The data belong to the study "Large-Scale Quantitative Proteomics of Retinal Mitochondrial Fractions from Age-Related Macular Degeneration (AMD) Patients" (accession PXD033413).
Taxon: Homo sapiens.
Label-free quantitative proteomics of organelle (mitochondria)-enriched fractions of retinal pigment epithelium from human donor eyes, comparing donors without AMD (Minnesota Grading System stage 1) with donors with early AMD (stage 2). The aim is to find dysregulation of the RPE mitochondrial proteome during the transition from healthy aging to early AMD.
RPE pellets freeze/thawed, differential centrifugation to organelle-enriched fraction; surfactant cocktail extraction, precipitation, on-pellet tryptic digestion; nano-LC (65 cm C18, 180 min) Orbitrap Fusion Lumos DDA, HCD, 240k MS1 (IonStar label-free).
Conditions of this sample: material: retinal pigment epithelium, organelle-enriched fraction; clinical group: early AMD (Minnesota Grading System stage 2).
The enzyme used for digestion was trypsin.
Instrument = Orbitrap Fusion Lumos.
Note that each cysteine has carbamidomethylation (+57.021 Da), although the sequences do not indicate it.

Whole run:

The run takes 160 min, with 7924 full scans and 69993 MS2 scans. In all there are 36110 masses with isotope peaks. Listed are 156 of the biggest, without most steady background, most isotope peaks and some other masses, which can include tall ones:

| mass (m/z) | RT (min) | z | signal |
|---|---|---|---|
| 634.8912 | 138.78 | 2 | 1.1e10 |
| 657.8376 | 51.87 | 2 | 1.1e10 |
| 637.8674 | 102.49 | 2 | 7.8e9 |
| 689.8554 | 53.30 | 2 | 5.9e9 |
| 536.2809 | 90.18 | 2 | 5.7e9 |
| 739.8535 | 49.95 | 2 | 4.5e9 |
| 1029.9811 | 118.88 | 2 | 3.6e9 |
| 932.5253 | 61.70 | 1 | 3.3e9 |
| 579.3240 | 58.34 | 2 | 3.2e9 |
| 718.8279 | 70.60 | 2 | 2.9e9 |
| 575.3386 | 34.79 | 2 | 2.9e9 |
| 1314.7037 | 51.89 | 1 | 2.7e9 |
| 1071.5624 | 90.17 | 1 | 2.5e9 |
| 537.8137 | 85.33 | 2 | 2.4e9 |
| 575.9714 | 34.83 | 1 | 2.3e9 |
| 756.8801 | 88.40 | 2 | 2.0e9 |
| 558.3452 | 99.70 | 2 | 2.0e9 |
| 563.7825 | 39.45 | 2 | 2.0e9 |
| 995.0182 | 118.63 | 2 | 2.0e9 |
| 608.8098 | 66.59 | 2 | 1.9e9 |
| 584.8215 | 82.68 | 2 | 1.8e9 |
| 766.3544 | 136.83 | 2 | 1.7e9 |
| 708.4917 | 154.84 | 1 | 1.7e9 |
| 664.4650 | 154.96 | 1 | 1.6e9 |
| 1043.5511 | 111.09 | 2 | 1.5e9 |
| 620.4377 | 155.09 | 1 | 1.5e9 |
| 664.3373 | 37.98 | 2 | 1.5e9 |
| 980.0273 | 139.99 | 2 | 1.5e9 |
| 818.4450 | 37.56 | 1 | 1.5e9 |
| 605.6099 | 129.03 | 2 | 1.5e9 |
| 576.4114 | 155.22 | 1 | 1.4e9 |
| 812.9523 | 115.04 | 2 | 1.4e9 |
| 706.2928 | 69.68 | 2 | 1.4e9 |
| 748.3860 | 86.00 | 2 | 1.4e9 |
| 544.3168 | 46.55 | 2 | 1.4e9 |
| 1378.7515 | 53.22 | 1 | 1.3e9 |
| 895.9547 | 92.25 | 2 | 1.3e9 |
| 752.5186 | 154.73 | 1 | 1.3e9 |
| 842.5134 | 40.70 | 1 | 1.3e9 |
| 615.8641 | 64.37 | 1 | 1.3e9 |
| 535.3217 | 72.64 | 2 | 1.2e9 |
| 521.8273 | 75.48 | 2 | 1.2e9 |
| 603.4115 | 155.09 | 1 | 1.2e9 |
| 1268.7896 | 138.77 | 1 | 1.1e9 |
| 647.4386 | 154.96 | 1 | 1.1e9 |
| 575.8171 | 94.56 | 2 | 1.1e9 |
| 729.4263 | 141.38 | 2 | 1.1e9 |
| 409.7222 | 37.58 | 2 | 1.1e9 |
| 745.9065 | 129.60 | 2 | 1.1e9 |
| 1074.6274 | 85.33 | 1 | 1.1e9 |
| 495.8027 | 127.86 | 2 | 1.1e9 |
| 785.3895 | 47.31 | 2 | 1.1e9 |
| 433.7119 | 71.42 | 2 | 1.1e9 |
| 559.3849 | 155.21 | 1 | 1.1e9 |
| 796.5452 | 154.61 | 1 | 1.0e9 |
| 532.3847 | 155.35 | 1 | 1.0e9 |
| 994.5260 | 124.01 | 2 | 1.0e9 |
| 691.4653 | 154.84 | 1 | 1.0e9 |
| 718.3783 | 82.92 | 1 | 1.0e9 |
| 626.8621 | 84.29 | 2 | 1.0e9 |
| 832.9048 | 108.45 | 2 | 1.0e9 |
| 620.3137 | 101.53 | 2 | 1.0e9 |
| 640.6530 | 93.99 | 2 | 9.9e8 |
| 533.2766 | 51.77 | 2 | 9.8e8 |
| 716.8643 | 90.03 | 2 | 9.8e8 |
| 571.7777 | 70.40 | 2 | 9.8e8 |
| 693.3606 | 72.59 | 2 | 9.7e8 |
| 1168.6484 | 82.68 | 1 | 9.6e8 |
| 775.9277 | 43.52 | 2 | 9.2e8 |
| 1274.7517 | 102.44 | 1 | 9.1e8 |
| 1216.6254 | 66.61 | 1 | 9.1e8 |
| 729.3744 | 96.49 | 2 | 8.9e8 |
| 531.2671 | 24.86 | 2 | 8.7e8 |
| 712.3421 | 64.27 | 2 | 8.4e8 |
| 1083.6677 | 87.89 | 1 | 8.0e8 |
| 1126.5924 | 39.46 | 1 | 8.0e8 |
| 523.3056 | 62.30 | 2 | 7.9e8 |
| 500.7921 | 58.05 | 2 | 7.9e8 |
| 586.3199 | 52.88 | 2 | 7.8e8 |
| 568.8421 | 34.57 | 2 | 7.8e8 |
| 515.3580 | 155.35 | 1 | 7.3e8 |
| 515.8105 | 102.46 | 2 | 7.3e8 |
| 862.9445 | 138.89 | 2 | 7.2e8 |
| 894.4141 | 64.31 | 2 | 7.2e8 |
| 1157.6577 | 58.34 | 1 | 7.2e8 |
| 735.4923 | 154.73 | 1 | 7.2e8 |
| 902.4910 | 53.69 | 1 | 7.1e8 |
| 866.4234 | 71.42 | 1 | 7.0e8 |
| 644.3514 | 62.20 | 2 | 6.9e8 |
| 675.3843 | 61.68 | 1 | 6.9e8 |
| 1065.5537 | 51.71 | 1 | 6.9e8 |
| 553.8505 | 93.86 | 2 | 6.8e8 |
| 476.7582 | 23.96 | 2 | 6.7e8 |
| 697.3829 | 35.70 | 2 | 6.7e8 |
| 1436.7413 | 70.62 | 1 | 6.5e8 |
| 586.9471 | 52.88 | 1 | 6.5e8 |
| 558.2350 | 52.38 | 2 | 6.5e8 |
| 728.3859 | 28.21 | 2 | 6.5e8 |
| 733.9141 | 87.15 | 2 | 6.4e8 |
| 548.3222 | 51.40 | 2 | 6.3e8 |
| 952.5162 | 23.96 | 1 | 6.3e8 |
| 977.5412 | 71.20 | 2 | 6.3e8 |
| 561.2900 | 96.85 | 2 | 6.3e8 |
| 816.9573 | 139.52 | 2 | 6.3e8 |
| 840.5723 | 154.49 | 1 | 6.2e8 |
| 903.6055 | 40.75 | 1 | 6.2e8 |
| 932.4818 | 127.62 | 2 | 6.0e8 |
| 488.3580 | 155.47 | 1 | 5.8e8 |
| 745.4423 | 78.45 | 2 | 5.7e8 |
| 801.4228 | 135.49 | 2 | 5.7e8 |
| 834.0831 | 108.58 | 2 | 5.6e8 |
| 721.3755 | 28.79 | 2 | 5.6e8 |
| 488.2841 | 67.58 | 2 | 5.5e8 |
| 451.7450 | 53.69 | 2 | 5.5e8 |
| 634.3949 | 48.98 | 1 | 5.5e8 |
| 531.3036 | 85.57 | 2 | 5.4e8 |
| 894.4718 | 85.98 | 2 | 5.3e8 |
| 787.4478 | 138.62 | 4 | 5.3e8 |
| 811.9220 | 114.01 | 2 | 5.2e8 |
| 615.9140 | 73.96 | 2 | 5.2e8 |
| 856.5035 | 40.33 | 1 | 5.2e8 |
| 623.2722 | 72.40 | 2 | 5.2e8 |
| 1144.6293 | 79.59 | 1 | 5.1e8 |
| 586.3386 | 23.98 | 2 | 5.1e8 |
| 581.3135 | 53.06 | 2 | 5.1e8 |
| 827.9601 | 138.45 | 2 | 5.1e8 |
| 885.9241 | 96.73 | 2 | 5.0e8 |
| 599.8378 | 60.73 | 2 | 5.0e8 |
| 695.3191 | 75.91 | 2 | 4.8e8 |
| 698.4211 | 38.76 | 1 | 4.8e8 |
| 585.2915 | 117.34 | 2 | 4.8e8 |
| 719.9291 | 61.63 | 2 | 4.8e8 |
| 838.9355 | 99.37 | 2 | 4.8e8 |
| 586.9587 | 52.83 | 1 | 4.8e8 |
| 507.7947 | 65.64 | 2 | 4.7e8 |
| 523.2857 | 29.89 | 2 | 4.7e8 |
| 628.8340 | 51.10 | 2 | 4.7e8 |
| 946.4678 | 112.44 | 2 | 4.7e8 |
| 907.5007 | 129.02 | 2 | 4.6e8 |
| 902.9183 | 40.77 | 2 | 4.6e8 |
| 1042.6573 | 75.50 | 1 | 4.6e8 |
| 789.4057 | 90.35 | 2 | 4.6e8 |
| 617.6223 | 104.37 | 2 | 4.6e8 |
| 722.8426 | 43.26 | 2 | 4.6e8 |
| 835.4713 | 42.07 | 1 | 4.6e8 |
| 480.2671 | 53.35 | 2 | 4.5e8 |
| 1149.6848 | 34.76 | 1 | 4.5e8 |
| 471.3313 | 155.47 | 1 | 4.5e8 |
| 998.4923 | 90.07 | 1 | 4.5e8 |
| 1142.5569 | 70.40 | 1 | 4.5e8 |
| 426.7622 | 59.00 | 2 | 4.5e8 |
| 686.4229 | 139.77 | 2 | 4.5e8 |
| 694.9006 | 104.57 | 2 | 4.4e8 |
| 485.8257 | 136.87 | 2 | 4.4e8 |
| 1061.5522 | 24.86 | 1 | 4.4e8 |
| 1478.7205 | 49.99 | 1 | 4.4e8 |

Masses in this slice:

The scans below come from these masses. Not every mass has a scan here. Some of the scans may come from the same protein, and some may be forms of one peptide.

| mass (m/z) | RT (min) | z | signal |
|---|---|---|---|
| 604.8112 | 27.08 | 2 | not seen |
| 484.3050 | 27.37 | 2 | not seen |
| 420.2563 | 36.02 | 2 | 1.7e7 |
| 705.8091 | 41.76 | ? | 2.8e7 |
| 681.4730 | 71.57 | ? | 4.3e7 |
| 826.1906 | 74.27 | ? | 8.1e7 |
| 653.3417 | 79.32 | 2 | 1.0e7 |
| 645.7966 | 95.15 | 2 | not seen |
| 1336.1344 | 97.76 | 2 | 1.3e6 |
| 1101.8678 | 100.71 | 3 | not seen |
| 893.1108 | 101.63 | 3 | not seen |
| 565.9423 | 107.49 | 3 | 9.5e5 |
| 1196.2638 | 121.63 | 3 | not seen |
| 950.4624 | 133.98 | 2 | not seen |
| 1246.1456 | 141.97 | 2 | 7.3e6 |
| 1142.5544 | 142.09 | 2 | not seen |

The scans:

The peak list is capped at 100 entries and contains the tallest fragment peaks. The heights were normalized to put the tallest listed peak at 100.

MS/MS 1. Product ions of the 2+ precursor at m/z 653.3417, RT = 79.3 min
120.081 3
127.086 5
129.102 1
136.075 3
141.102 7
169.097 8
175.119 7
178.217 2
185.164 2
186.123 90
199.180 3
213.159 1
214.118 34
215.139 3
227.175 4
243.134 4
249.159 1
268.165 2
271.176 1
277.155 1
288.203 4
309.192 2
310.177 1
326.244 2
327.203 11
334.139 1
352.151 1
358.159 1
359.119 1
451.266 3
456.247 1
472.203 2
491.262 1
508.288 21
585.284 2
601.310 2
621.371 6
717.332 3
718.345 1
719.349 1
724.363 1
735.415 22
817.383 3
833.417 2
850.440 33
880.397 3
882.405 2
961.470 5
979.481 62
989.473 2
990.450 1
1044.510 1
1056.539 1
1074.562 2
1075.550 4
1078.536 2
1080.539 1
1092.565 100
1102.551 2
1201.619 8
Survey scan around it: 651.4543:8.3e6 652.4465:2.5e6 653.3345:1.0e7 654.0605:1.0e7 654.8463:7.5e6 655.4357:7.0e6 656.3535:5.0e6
Peak labels: y1 +R = 175.119, y2 +L = 288.203, y3 +Y = 451.266, y4 +G = 508.288, y5 +I = 621.371, y6 +N = 735.415, y7 +D = 850.440, y8 +E = 979.481, y9 +L = 1092.565, b2 +NV = 214.118, b3 +L = 327.203, b4 +E = 456.247, y2-NH3 = 271.176, y4-NH3 = 491.262, y7-NH3 = 833.417, y8-H2O = 961.470, y9-H2O = 1074.562, y9-NH3 = 1075.550, b3-H2O = 309.192, b3-NH3 = 310.177, a2 = 186.123, internal-VL-CO = 185.164, internal-VL = 213.159, internal-LE-CO = 215.139, internal-LE = 243.134, internal-YL-CO = 249.159, internal-YL = 277.155, internal-LED = 358.159, internal-EDN = 359.119, internal-LEDN = 472.203, imm(Y) = 136.075
Proposed peptide: NVLEDNIGYLR [near certain]
From: Retinol-binding protein 3 (RBP3, P10745)

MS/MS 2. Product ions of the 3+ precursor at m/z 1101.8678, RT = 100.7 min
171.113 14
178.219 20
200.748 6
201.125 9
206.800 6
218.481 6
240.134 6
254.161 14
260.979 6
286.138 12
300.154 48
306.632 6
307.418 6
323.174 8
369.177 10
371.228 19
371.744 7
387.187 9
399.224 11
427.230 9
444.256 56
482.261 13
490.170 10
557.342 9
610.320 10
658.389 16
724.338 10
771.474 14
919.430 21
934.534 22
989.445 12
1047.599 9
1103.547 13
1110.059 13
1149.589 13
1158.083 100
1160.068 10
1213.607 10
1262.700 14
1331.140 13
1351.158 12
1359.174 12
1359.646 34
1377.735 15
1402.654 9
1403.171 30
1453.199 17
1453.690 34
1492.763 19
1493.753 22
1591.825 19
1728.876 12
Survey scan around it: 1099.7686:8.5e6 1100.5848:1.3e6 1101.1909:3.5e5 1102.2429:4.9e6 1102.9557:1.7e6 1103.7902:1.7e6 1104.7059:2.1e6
Peak labels: y4 = 444.256, y5 +I = 557.342, y6 +T = 658.389, y7 +L = 771.474, y8 +Y = 934.534, y11 +TNL = 1262.700, y12 +D = 1377.735, y13 +D = 1492.763, y14 +V = 1591.825, y15 +H = 1728.876, y20^2+ = 1158.083, y24^2+ = 1359.174, y25^2+ +S = 1402.654, y26^2+ +T = 1453.199, b2 +IG = 171.113, b3 +E = 300.154, b4 +V = 399.224, b10 = 989.445, y4-NH3 = 427.230, y20-NH3^2+ = 1149.589, y21-NH3^2+ = 1213.607, b5-H2O = 482.261, a4 = 371.228, internal-VT = 201.125, internal-GEV = 286.138, internal-QPP = 323.174, internal-GEVT = 387.187, internal-PPQTYH = 724.338, y26^2+ iso1 = 1453.690
Proposed peptide: IGEVTSGGCQPPQTYHVDDTNLYLTIPTAR [near certain]
From: Retinol-binding protein 3 (RBP3, P10745)

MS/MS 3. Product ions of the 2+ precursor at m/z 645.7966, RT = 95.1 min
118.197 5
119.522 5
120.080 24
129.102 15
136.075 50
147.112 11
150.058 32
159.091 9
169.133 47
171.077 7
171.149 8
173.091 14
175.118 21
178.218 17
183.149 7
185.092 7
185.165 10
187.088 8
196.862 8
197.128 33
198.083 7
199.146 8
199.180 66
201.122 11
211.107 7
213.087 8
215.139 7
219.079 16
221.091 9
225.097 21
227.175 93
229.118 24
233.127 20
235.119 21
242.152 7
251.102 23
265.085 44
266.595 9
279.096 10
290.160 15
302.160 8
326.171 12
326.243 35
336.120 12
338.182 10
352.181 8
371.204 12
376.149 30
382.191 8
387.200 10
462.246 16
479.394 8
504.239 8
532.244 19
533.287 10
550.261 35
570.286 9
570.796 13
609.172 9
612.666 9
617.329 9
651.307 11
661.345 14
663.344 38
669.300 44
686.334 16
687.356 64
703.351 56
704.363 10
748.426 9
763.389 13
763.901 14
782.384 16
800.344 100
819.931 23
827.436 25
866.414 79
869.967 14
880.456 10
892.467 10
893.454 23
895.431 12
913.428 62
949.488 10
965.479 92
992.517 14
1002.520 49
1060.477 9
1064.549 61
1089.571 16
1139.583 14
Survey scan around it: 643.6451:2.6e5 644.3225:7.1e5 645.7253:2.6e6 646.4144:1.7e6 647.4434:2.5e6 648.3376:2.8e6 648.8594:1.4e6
Peak labels: y1 +M = 150.058, y2 +D = 265.085, b3 +IMH = 382.191, b6 +TDA = 669.300, b7 +M = 800.344, b8 +I = 913.428
Proposed peptide: IMHTDAMIIDM [near certain]
From: Retinol-binding protein 3 (RBP3, P10745)

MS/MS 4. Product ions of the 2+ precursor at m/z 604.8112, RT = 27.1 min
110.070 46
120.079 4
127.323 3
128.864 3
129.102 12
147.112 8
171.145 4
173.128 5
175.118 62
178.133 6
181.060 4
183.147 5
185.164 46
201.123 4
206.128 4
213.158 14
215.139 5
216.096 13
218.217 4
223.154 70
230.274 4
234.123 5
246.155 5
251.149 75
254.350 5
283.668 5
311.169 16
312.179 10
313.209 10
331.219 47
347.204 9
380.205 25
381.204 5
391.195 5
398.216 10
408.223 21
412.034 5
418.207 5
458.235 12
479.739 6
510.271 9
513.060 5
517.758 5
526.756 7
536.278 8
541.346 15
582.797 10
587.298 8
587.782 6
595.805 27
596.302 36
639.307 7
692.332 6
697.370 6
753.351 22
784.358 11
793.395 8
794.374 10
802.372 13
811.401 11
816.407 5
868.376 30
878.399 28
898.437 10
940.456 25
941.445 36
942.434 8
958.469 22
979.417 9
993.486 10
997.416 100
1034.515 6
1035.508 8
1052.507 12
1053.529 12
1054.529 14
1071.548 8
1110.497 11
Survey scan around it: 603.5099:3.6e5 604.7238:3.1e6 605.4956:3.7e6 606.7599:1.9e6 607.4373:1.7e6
Peak labels: y1 +R = 175.118, y2 +R = 331.219, y6 = 811.401, y7 +F = 958.469, y7^2+ = 479.739, y8 +L = 1071.548, y8^2+ = 536.278, b2 +HL = 251.149, b3 +F = 398.216, b7 = 878.399, b8^2+ +R = 517.758, y2-H2O = 313.209, y6-H2O = 793.395, y6-NH3 = 794.374, y7-H2O = 940.456, y7-NH3 = 941.445, y8-NH3 = 1054.529, b3-H2O = 380.205, a2 = 223.154, prec-H2O^2+ = 595.805, imm(H) = 110.070, imm(F) = 120.079, prec-H2O^2+ iso1 = 596.302
Proposed peptide: HLFTTYDRR [near certain]
From: Retinol-binding protein 3 (RBP3, P10745)

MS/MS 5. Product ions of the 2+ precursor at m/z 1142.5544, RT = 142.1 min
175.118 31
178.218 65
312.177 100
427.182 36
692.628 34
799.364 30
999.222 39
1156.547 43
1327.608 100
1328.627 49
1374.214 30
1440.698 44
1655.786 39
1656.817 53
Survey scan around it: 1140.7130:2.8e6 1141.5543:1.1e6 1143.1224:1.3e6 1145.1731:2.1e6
Peak labels: y1 +R = 175.118, y2 +H = 312.177, y7 = 799.364, y12 = 1327.608, y13 +L = 1440.698, y15 +SQ = 1655.786, b4-H2O = 427.182
Proposed peptide: DLESLASQLTADLQEVSGDHR [very likely]
From: Retinol-binding protein 3 (RBP3, P10745)

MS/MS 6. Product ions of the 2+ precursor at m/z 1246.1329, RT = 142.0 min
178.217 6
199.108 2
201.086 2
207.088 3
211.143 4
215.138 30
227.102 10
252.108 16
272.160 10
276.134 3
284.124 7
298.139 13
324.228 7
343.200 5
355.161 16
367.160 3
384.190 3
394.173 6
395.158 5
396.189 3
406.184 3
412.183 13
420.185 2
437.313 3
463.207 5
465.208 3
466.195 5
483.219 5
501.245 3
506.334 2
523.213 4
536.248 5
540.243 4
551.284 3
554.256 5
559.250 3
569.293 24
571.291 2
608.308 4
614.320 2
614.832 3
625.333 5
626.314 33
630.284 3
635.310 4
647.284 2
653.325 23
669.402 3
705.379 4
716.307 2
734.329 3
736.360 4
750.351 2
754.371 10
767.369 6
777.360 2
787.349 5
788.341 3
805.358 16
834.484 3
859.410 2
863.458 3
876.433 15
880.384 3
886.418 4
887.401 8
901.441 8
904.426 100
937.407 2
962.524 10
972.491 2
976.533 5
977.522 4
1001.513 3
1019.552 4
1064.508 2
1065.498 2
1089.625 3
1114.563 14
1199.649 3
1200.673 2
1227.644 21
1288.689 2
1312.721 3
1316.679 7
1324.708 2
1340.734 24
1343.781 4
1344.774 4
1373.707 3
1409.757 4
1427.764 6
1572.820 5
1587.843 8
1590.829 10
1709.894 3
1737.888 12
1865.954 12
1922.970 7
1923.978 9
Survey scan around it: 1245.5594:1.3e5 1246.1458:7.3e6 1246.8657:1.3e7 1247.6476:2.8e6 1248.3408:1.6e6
Peak labels: y2 +PV = 215.138, y3 +G = 272.160, y4 +A = 343.200, y6 +PE = 569.293, y7 +G = 626.314, y8 +Q = 754.371, y9 +F = 901.441, y10 +Y = 1064.508, y15 = 1587.843, b2 +HN = 252.108, b4 +PG = 406.184, b5 +G = 463.207, b7 +PS = 647.284, b8 +S = 734.329, b9 +A = 805.358, b10 +V = 904.426, b12 +PL = 1114.563, b13 +L = 1227.644, b13^2+ = 614.320, b14 +L = 1340.734, b15 +S = 1427.764, b16 +Y = 1590.829, b17 +F = 1737.888, b18 +Q = 1865.954, b19 +G = 1922.970, y6-H2O = 551.284, y7-H2O = 608.308, y8-H2O = 736.360, b8-H2O = 716.307, b9-H2O = 787.349, b9-NH3 = 788.341, b10-H2O = 886.418, b10-NH3 = 887.401, b15-H2O = 1409.757, b15-H2O^2+ = 705.379, b16-H2O = 1572.820, b20-H2O^2+ = 1001.513, a9 = 777.360, a10 = 876.433, a13 = 1199.649, a17 = 1709.894, internal-PE-CO = 199.108, internal-EA = 201.086, internal-PL = 211.143, internal-PE = 227.102, internal-FQ = 276.134, internal-GPE = 284.124, internal-PEA = 298.139, internal-PLL = 324.228, internal-GPEA = 355.161, internal-PGGPS = 396.189, internal-QGPE = 412.183, internal-PLLL = 437.313, internal-PGGPSS = 483.219, b19 iso1 = 1923.978
Proposed peptide: HNPGGPSSAVPLLLSYFQGPEAGPV [near certain]
From: Retinol-binding protein 3 (RBP3, P10745)

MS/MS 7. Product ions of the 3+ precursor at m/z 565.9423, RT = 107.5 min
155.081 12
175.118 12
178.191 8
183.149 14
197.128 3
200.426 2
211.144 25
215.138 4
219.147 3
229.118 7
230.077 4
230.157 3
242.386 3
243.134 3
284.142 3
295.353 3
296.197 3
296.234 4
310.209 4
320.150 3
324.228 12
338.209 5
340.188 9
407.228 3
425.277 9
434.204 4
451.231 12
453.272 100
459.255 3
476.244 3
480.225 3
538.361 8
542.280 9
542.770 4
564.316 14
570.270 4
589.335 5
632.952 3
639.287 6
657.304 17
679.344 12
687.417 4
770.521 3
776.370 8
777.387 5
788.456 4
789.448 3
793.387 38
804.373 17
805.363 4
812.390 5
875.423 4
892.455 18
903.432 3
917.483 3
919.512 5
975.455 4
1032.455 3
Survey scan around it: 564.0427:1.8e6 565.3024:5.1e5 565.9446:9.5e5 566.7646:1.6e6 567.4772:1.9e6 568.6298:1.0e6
Peak labels: -
Proposed peptide: unassigned

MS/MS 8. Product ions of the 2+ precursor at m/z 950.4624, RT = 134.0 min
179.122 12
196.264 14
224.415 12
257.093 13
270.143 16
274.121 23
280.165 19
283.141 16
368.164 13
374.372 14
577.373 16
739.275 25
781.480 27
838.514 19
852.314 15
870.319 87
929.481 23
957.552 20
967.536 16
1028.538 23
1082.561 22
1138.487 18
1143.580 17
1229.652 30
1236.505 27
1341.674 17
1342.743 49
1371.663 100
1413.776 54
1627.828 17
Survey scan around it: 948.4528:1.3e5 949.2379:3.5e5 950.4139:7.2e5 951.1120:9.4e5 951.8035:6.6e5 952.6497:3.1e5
Peak labels: y7 = 781.480, y8 +G = 838.514, y9 +E = 967.536, y10 +D = 1082.561, y11 +F = 1229.652, b2 +LC = 274.121
Proposed peptide: LCSYFFDEGPPVLLDK [very likely]
From: Retinol-binding protein 3 (RBP3, P10745)

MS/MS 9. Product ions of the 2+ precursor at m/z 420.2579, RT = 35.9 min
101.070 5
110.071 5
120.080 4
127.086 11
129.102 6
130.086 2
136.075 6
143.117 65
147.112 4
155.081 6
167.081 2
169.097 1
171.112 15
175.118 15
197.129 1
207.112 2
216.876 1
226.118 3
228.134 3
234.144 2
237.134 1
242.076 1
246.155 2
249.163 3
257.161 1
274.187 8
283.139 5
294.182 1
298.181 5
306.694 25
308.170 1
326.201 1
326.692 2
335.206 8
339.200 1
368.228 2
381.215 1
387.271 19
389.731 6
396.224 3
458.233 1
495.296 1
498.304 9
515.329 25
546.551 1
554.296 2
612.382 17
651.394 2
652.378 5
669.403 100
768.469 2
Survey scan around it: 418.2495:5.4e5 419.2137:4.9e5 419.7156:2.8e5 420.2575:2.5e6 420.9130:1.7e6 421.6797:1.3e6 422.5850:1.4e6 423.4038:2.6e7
Peak labels: y1 +R = 175.118, y2 +V = 274.187, y3 +L = 387.271, y4 +Q = 515.329, y5 +P = 612.382, y5^2+ = 306.694, y6 +G = 669.403, y6^2+ = 335.206, y7 +V = 768.469, b2 +AV = 171.112, b3 +G = 228.134, y2-NH3 = 257.161, y4-NH3 = 498.304, y5-NH3^2+ = 298.181, y6-NH3 = 652.378, y6-NH3^2+ = 326.692, a2 = 143.117, internal-GP-CO = 127.086, internal-GP = 155.081, internal-PQ = 226.118, internal-GPQ = 283.139, internal-PQL = 339.200, internal-GPQL = 396.224, imm(Q) = 101.070
Proposed peptide: AVGPQLVR [near certain]
From: Retinol-binding protein 3 (RBP3, P10745)

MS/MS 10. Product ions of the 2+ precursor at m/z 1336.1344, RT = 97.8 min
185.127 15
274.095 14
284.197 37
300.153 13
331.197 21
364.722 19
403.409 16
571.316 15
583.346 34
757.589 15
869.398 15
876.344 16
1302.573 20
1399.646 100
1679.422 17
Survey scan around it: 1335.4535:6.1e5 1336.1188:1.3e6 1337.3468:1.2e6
Peak labels: y11 = 1302.573, y12 +P = 1399.646, b2 +AL = 185.127, b3 +V = 284.197, b6 +IGE = 583.346, internal-IGE = 300.153
Proposed peptide: ALVIGEVTSGGCQPPQTYHVDDTNL [toss-up]
From: Retinol-binding protein 3 (RBP3, P10745), if the peptide is right

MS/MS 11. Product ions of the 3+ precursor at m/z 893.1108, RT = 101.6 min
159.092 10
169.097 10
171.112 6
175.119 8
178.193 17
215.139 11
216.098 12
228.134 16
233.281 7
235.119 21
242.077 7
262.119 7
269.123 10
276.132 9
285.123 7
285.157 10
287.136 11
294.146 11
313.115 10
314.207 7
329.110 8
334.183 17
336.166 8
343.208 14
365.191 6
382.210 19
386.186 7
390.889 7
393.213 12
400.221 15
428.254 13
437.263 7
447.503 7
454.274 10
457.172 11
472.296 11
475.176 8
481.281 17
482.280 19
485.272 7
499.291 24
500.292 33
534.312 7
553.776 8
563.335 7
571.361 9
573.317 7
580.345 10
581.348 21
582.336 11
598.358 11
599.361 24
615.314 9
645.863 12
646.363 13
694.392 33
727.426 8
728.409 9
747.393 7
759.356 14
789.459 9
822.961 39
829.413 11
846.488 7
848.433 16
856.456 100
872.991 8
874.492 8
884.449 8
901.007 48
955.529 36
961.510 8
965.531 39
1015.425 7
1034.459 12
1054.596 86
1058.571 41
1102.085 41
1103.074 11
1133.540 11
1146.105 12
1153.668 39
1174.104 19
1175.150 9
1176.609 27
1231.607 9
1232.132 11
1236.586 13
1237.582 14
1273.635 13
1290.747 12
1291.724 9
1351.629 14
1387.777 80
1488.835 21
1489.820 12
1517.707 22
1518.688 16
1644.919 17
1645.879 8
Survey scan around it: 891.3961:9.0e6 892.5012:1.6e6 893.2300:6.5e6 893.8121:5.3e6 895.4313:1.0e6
Peak labels: y1 +R = 175.119, y8 = 856.456, y9 +V = 955.529, y10 +V = 1054.596, y11 +V = 1153.668, y12^2+ +H = 645.863, y13 +P = 1387.777, y13^2+ = 694.392, y14 +T = 1488.835, y16 +GV = 1644.919, y16^2+ = 822.961, y18^2+ +GV = 901.007, y19^2+ +E = 965.531, y20^2+ +W = 1058.571, y21^2+ +S = 1102.085, y23^2+ +GS = 1174.104, b3 +GAS = 216.098, b6 +DGS = 475.176, b4-H2O = 313.115, b6-H2O = 457.172, b11-H2O = 1015.425, internal-PA = 169.097, internal-PH = 235.119, internal-TPH = 336.166, imm(W) = 159.092, y12^2+ iso1 = 646.363
Proposed peptide: GASDGSSWEGVGVTPHVVVPAEEALAR [near certain]
From: Retinol-binding protein 3 (RBP3, P10745)

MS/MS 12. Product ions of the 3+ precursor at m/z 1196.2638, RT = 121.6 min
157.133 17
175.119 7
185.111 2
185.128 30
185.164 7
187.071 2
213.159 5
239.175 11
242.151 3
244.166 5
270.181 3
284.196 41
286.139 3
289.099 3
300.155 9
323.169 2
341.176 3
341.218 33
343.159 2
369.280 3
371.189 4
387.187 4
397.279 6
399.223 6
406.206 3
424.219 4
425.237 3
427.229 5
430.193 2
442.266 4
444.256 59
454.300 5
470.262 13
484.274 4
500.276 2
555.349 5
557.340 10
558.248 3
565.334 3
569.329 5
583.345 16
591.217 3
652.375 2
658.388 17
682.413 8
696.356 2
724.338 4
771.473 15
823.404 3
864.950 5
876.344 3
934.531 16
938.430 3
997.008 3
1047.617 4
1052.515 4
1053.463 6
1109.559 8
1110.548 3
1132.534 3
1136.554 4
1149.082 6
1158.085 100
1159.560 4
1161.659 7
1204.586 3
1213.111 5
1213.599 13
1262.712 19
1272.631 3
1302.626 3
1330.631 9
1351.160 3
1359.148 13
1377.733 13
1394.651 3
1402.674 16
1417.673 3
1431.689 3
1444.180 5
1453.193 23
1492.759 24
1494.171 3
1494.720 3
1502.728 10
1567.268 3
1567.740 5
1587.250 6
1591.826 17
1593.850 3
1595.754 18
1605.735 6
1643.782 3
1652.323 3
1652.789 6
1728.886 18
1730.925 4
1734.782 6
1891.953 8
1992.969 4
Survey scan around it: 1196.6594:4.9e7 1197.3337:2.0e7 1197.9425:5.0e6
Compared with scan 2, this peptide measures about 283.19 Da heavier. The peaks in common include scan 2's y12, y13, y14, y15, y20^2+, y24^2+, y25^2+ and y26^2+. Shifted by that mass: scan 2's b2 to 454.300 (b5 here), b3 to 583.345 (b6 here), b4 to 682.413 (b7 here), b10 to 1272.631 (b13 here).
Peak labels: y1 +R = 175.119, y4 +PTA = 444.256, y5 +I = 557.340, y6 +T = 658.388, y7 +L = 771.473, y8 +Y = 934.531, y9 +L = 1047.617, y10 +N = 1161.659, y11 +T = 1262.712, y12 +D = 1377.733, y13 +D = 1492.759, y14 +V = 1591.826, y15 +H = 1728.886, y15^2+ = 864.950, y16 +Y = 1891.953, y17^2+ +T = 997.008, y19^2+ +PQ = 1109.559, y20^2+ +P = 1158.085, y23^2+ +GCQ = 1330.631, y24^2+ +G = 1359.148, y25^2+ +S = 1402.674, y26^2+ +T = 1453.193, y27^2+ +V = 1502.728, y28^2+ +E = 1567.268, y29^2+ +G = 1595.754, b2 +AL = 185.128, b3 +V = 284.196, b4 +I = 397.279, b5 +G = 454.300, b6 +E = 583.345, b7 +V = 682.413, b13 = 1272.631, y4-NH3 = 427.229, y18-NH3^2+ = 1052.515, y20-H2O^2+ = 1149.082, y21-H2O^2+ = 1213.111, y21-NH3^2+ = 1213.599, y26-H2O^2+ = 1444.180, y29-NH3^2+ = 1587.250, y30-NH3^2+ = 1643.782, b6-H2O = 565.334, a2 = 157.133, a6 = 555.349, internal-LV-CO = 185.164, internal-GE = 187.071, internal-LV = 213.159, internal-VIG = 270.181, internal-GEV = 286.139, internal-CQ = 289.099, internal-IGE = 300.155, internal-QPP = 323.169, internal-GEVT = 387.187, internal-VIGE = 399.223, internal-PPQT = 424.219, internal-PPQTYH = 724.338
Proposed peptide: ALVIGEVTSGGCQPPQTYHVDDTNLYLTIPTAR [near certain]
From: Retinol-binding protein 3 (RBP3, P10745)

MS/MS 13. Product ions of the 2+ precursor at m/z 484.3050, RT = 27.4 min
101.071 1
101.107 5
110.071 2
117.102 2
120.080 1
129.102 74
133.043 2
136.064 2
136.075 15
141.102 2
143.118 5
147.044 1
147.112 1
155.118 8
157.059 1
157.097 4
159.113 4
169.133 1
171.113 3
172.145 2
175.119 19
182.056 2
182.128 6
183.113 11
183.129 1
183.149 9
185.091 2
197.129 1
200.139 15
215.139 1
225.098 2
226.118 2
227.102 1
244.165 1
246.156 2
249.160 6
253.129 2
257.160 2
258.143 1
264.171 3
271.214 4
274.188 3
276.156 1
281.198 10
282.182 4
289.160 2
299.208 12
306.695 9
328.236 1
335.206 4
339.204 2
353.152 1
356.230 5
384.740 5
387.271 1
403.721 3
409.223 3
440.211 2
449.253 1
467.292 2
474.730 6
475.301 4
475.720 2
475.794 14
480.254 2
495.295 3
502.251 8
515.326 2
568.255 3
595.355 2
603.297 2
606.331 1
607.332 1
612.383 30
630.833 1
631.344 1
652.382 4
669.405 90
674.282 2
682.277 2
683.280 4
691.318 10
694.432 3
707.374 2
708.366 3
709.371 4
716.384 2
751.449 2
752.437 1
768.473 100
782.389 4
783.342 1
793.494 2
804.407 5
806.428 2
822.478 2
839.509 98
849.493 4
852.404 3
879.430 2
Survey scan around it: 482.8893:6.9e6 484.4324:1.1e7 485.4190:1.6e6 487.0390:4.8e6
Relative to scan 9, the neutral mass is about 128.09 Da heavier. Shared peaks include scan 9's y2, y3, y4, y5, y5^2+, y6, y6^2+ and y7. Shifted by that mass: scan 9's b2 to 299.208 (b3 here), b3 to 356.230 (b4 here).
Peak labels: y1 +R = 175.119, y2 +V = 274.188, y3 +L = 387.271, y4 +Q = 515.326, y5 +P = 612.383, y5^2+ = 306.695, y6 +G = 669.405, y6^2+ = 335.206, y7 +V = 768.473, y7^2+ = 384.740, y8 +A = 839.509, b2 +KA = 200.139, b3 +V = 299.208, b4 +G = 356.230, b7 +PQL = 694.432, b8 +V = 793.494, y2-NH3 = 257.160, y5-NH3 = 595.355, y6-NH3 = 652.382, y7-NH3 = 751.449, y8-NH3 = 822.478, b2-H2O = 182.128, b2-NH3 = 183.113, b3-H2O = 281.198, b3-NH3 = 282.182, b4-NH3 = 339.204, a1 = 101.107, a2 = 172.145, a3 = 271.214, a4 = 328.236, prec-H2O^2+ = 475.301, prec-NH3^2+ = 475.794, internal-VG-CO = 129.102, internal-AV-CO = 143.118, internal-VG = 157.097, internal-AV = 171.113, internal-PQ = 226.118, imm(Q) = 101.071
Proposed peptide: KAVGPQLVR [near certain]
From: Retinol-binding protein 3 (RBP3, P10745)

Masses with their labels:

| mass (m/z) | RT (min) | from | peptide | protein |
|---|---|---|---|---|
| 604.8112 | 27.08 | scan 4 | HLFTTYDRR | RBP3 |
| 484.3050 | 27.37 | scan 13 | KAVGPQLVR | RBP3 |
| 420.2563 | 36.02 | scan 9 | AVGPQLVR | RBP3 |
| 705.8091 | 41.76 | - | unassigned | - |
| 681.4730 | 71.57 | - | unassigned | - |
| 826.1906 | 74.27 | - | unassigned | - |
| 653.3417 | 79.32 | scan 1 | NVLEDNIGYLR | RBP3 |
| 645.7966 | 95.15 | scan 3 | IMHTDAMIIDM | RBP3 |
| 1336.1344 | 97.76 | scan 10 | ALVIGEVTSGGCQPPQTYHVDDTNL (uncertain) | RBP3, if the peptide is right |
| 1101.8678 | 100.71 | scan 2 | IGEVTSGGCQPPQTYHVDDTNLYLTIPTAR | RBP3 |
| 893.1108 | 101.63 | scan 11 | GASDGSSWEGVGVTPHVVVPAEEALAR | RBP3 |
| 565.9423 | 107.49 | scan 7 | unassigned | - |
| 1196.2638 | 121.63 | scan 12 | ALVIGEVTSGGCQPPQTYHVDDTNLYLTIPTAR | RBP3 |
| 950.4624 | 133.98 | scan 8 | LCSYFFDEGPPVLLDK | RBP3 |
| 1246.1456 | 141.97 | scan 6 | HNPGGPSSAVPLLLSYFQGPEAGPV | RBP3 |
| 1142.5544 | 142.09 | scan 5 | DLESLASQLTADLQEVSGDHR | RBP3 |

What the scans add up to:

- Scans 1, 2, 3, 4, 5, 6, 8, 9, 11, 12 and 13: 11 peptides of Retinol-binding protein 3 (RBP3, P10745). These scans cover residues 480-513, 678-698, 758-766, 1036-1046, 1071-1081, 1095-1110, 1164-1196 and 1199-1225 of its 1247 residues. Scan 10 may belong here too.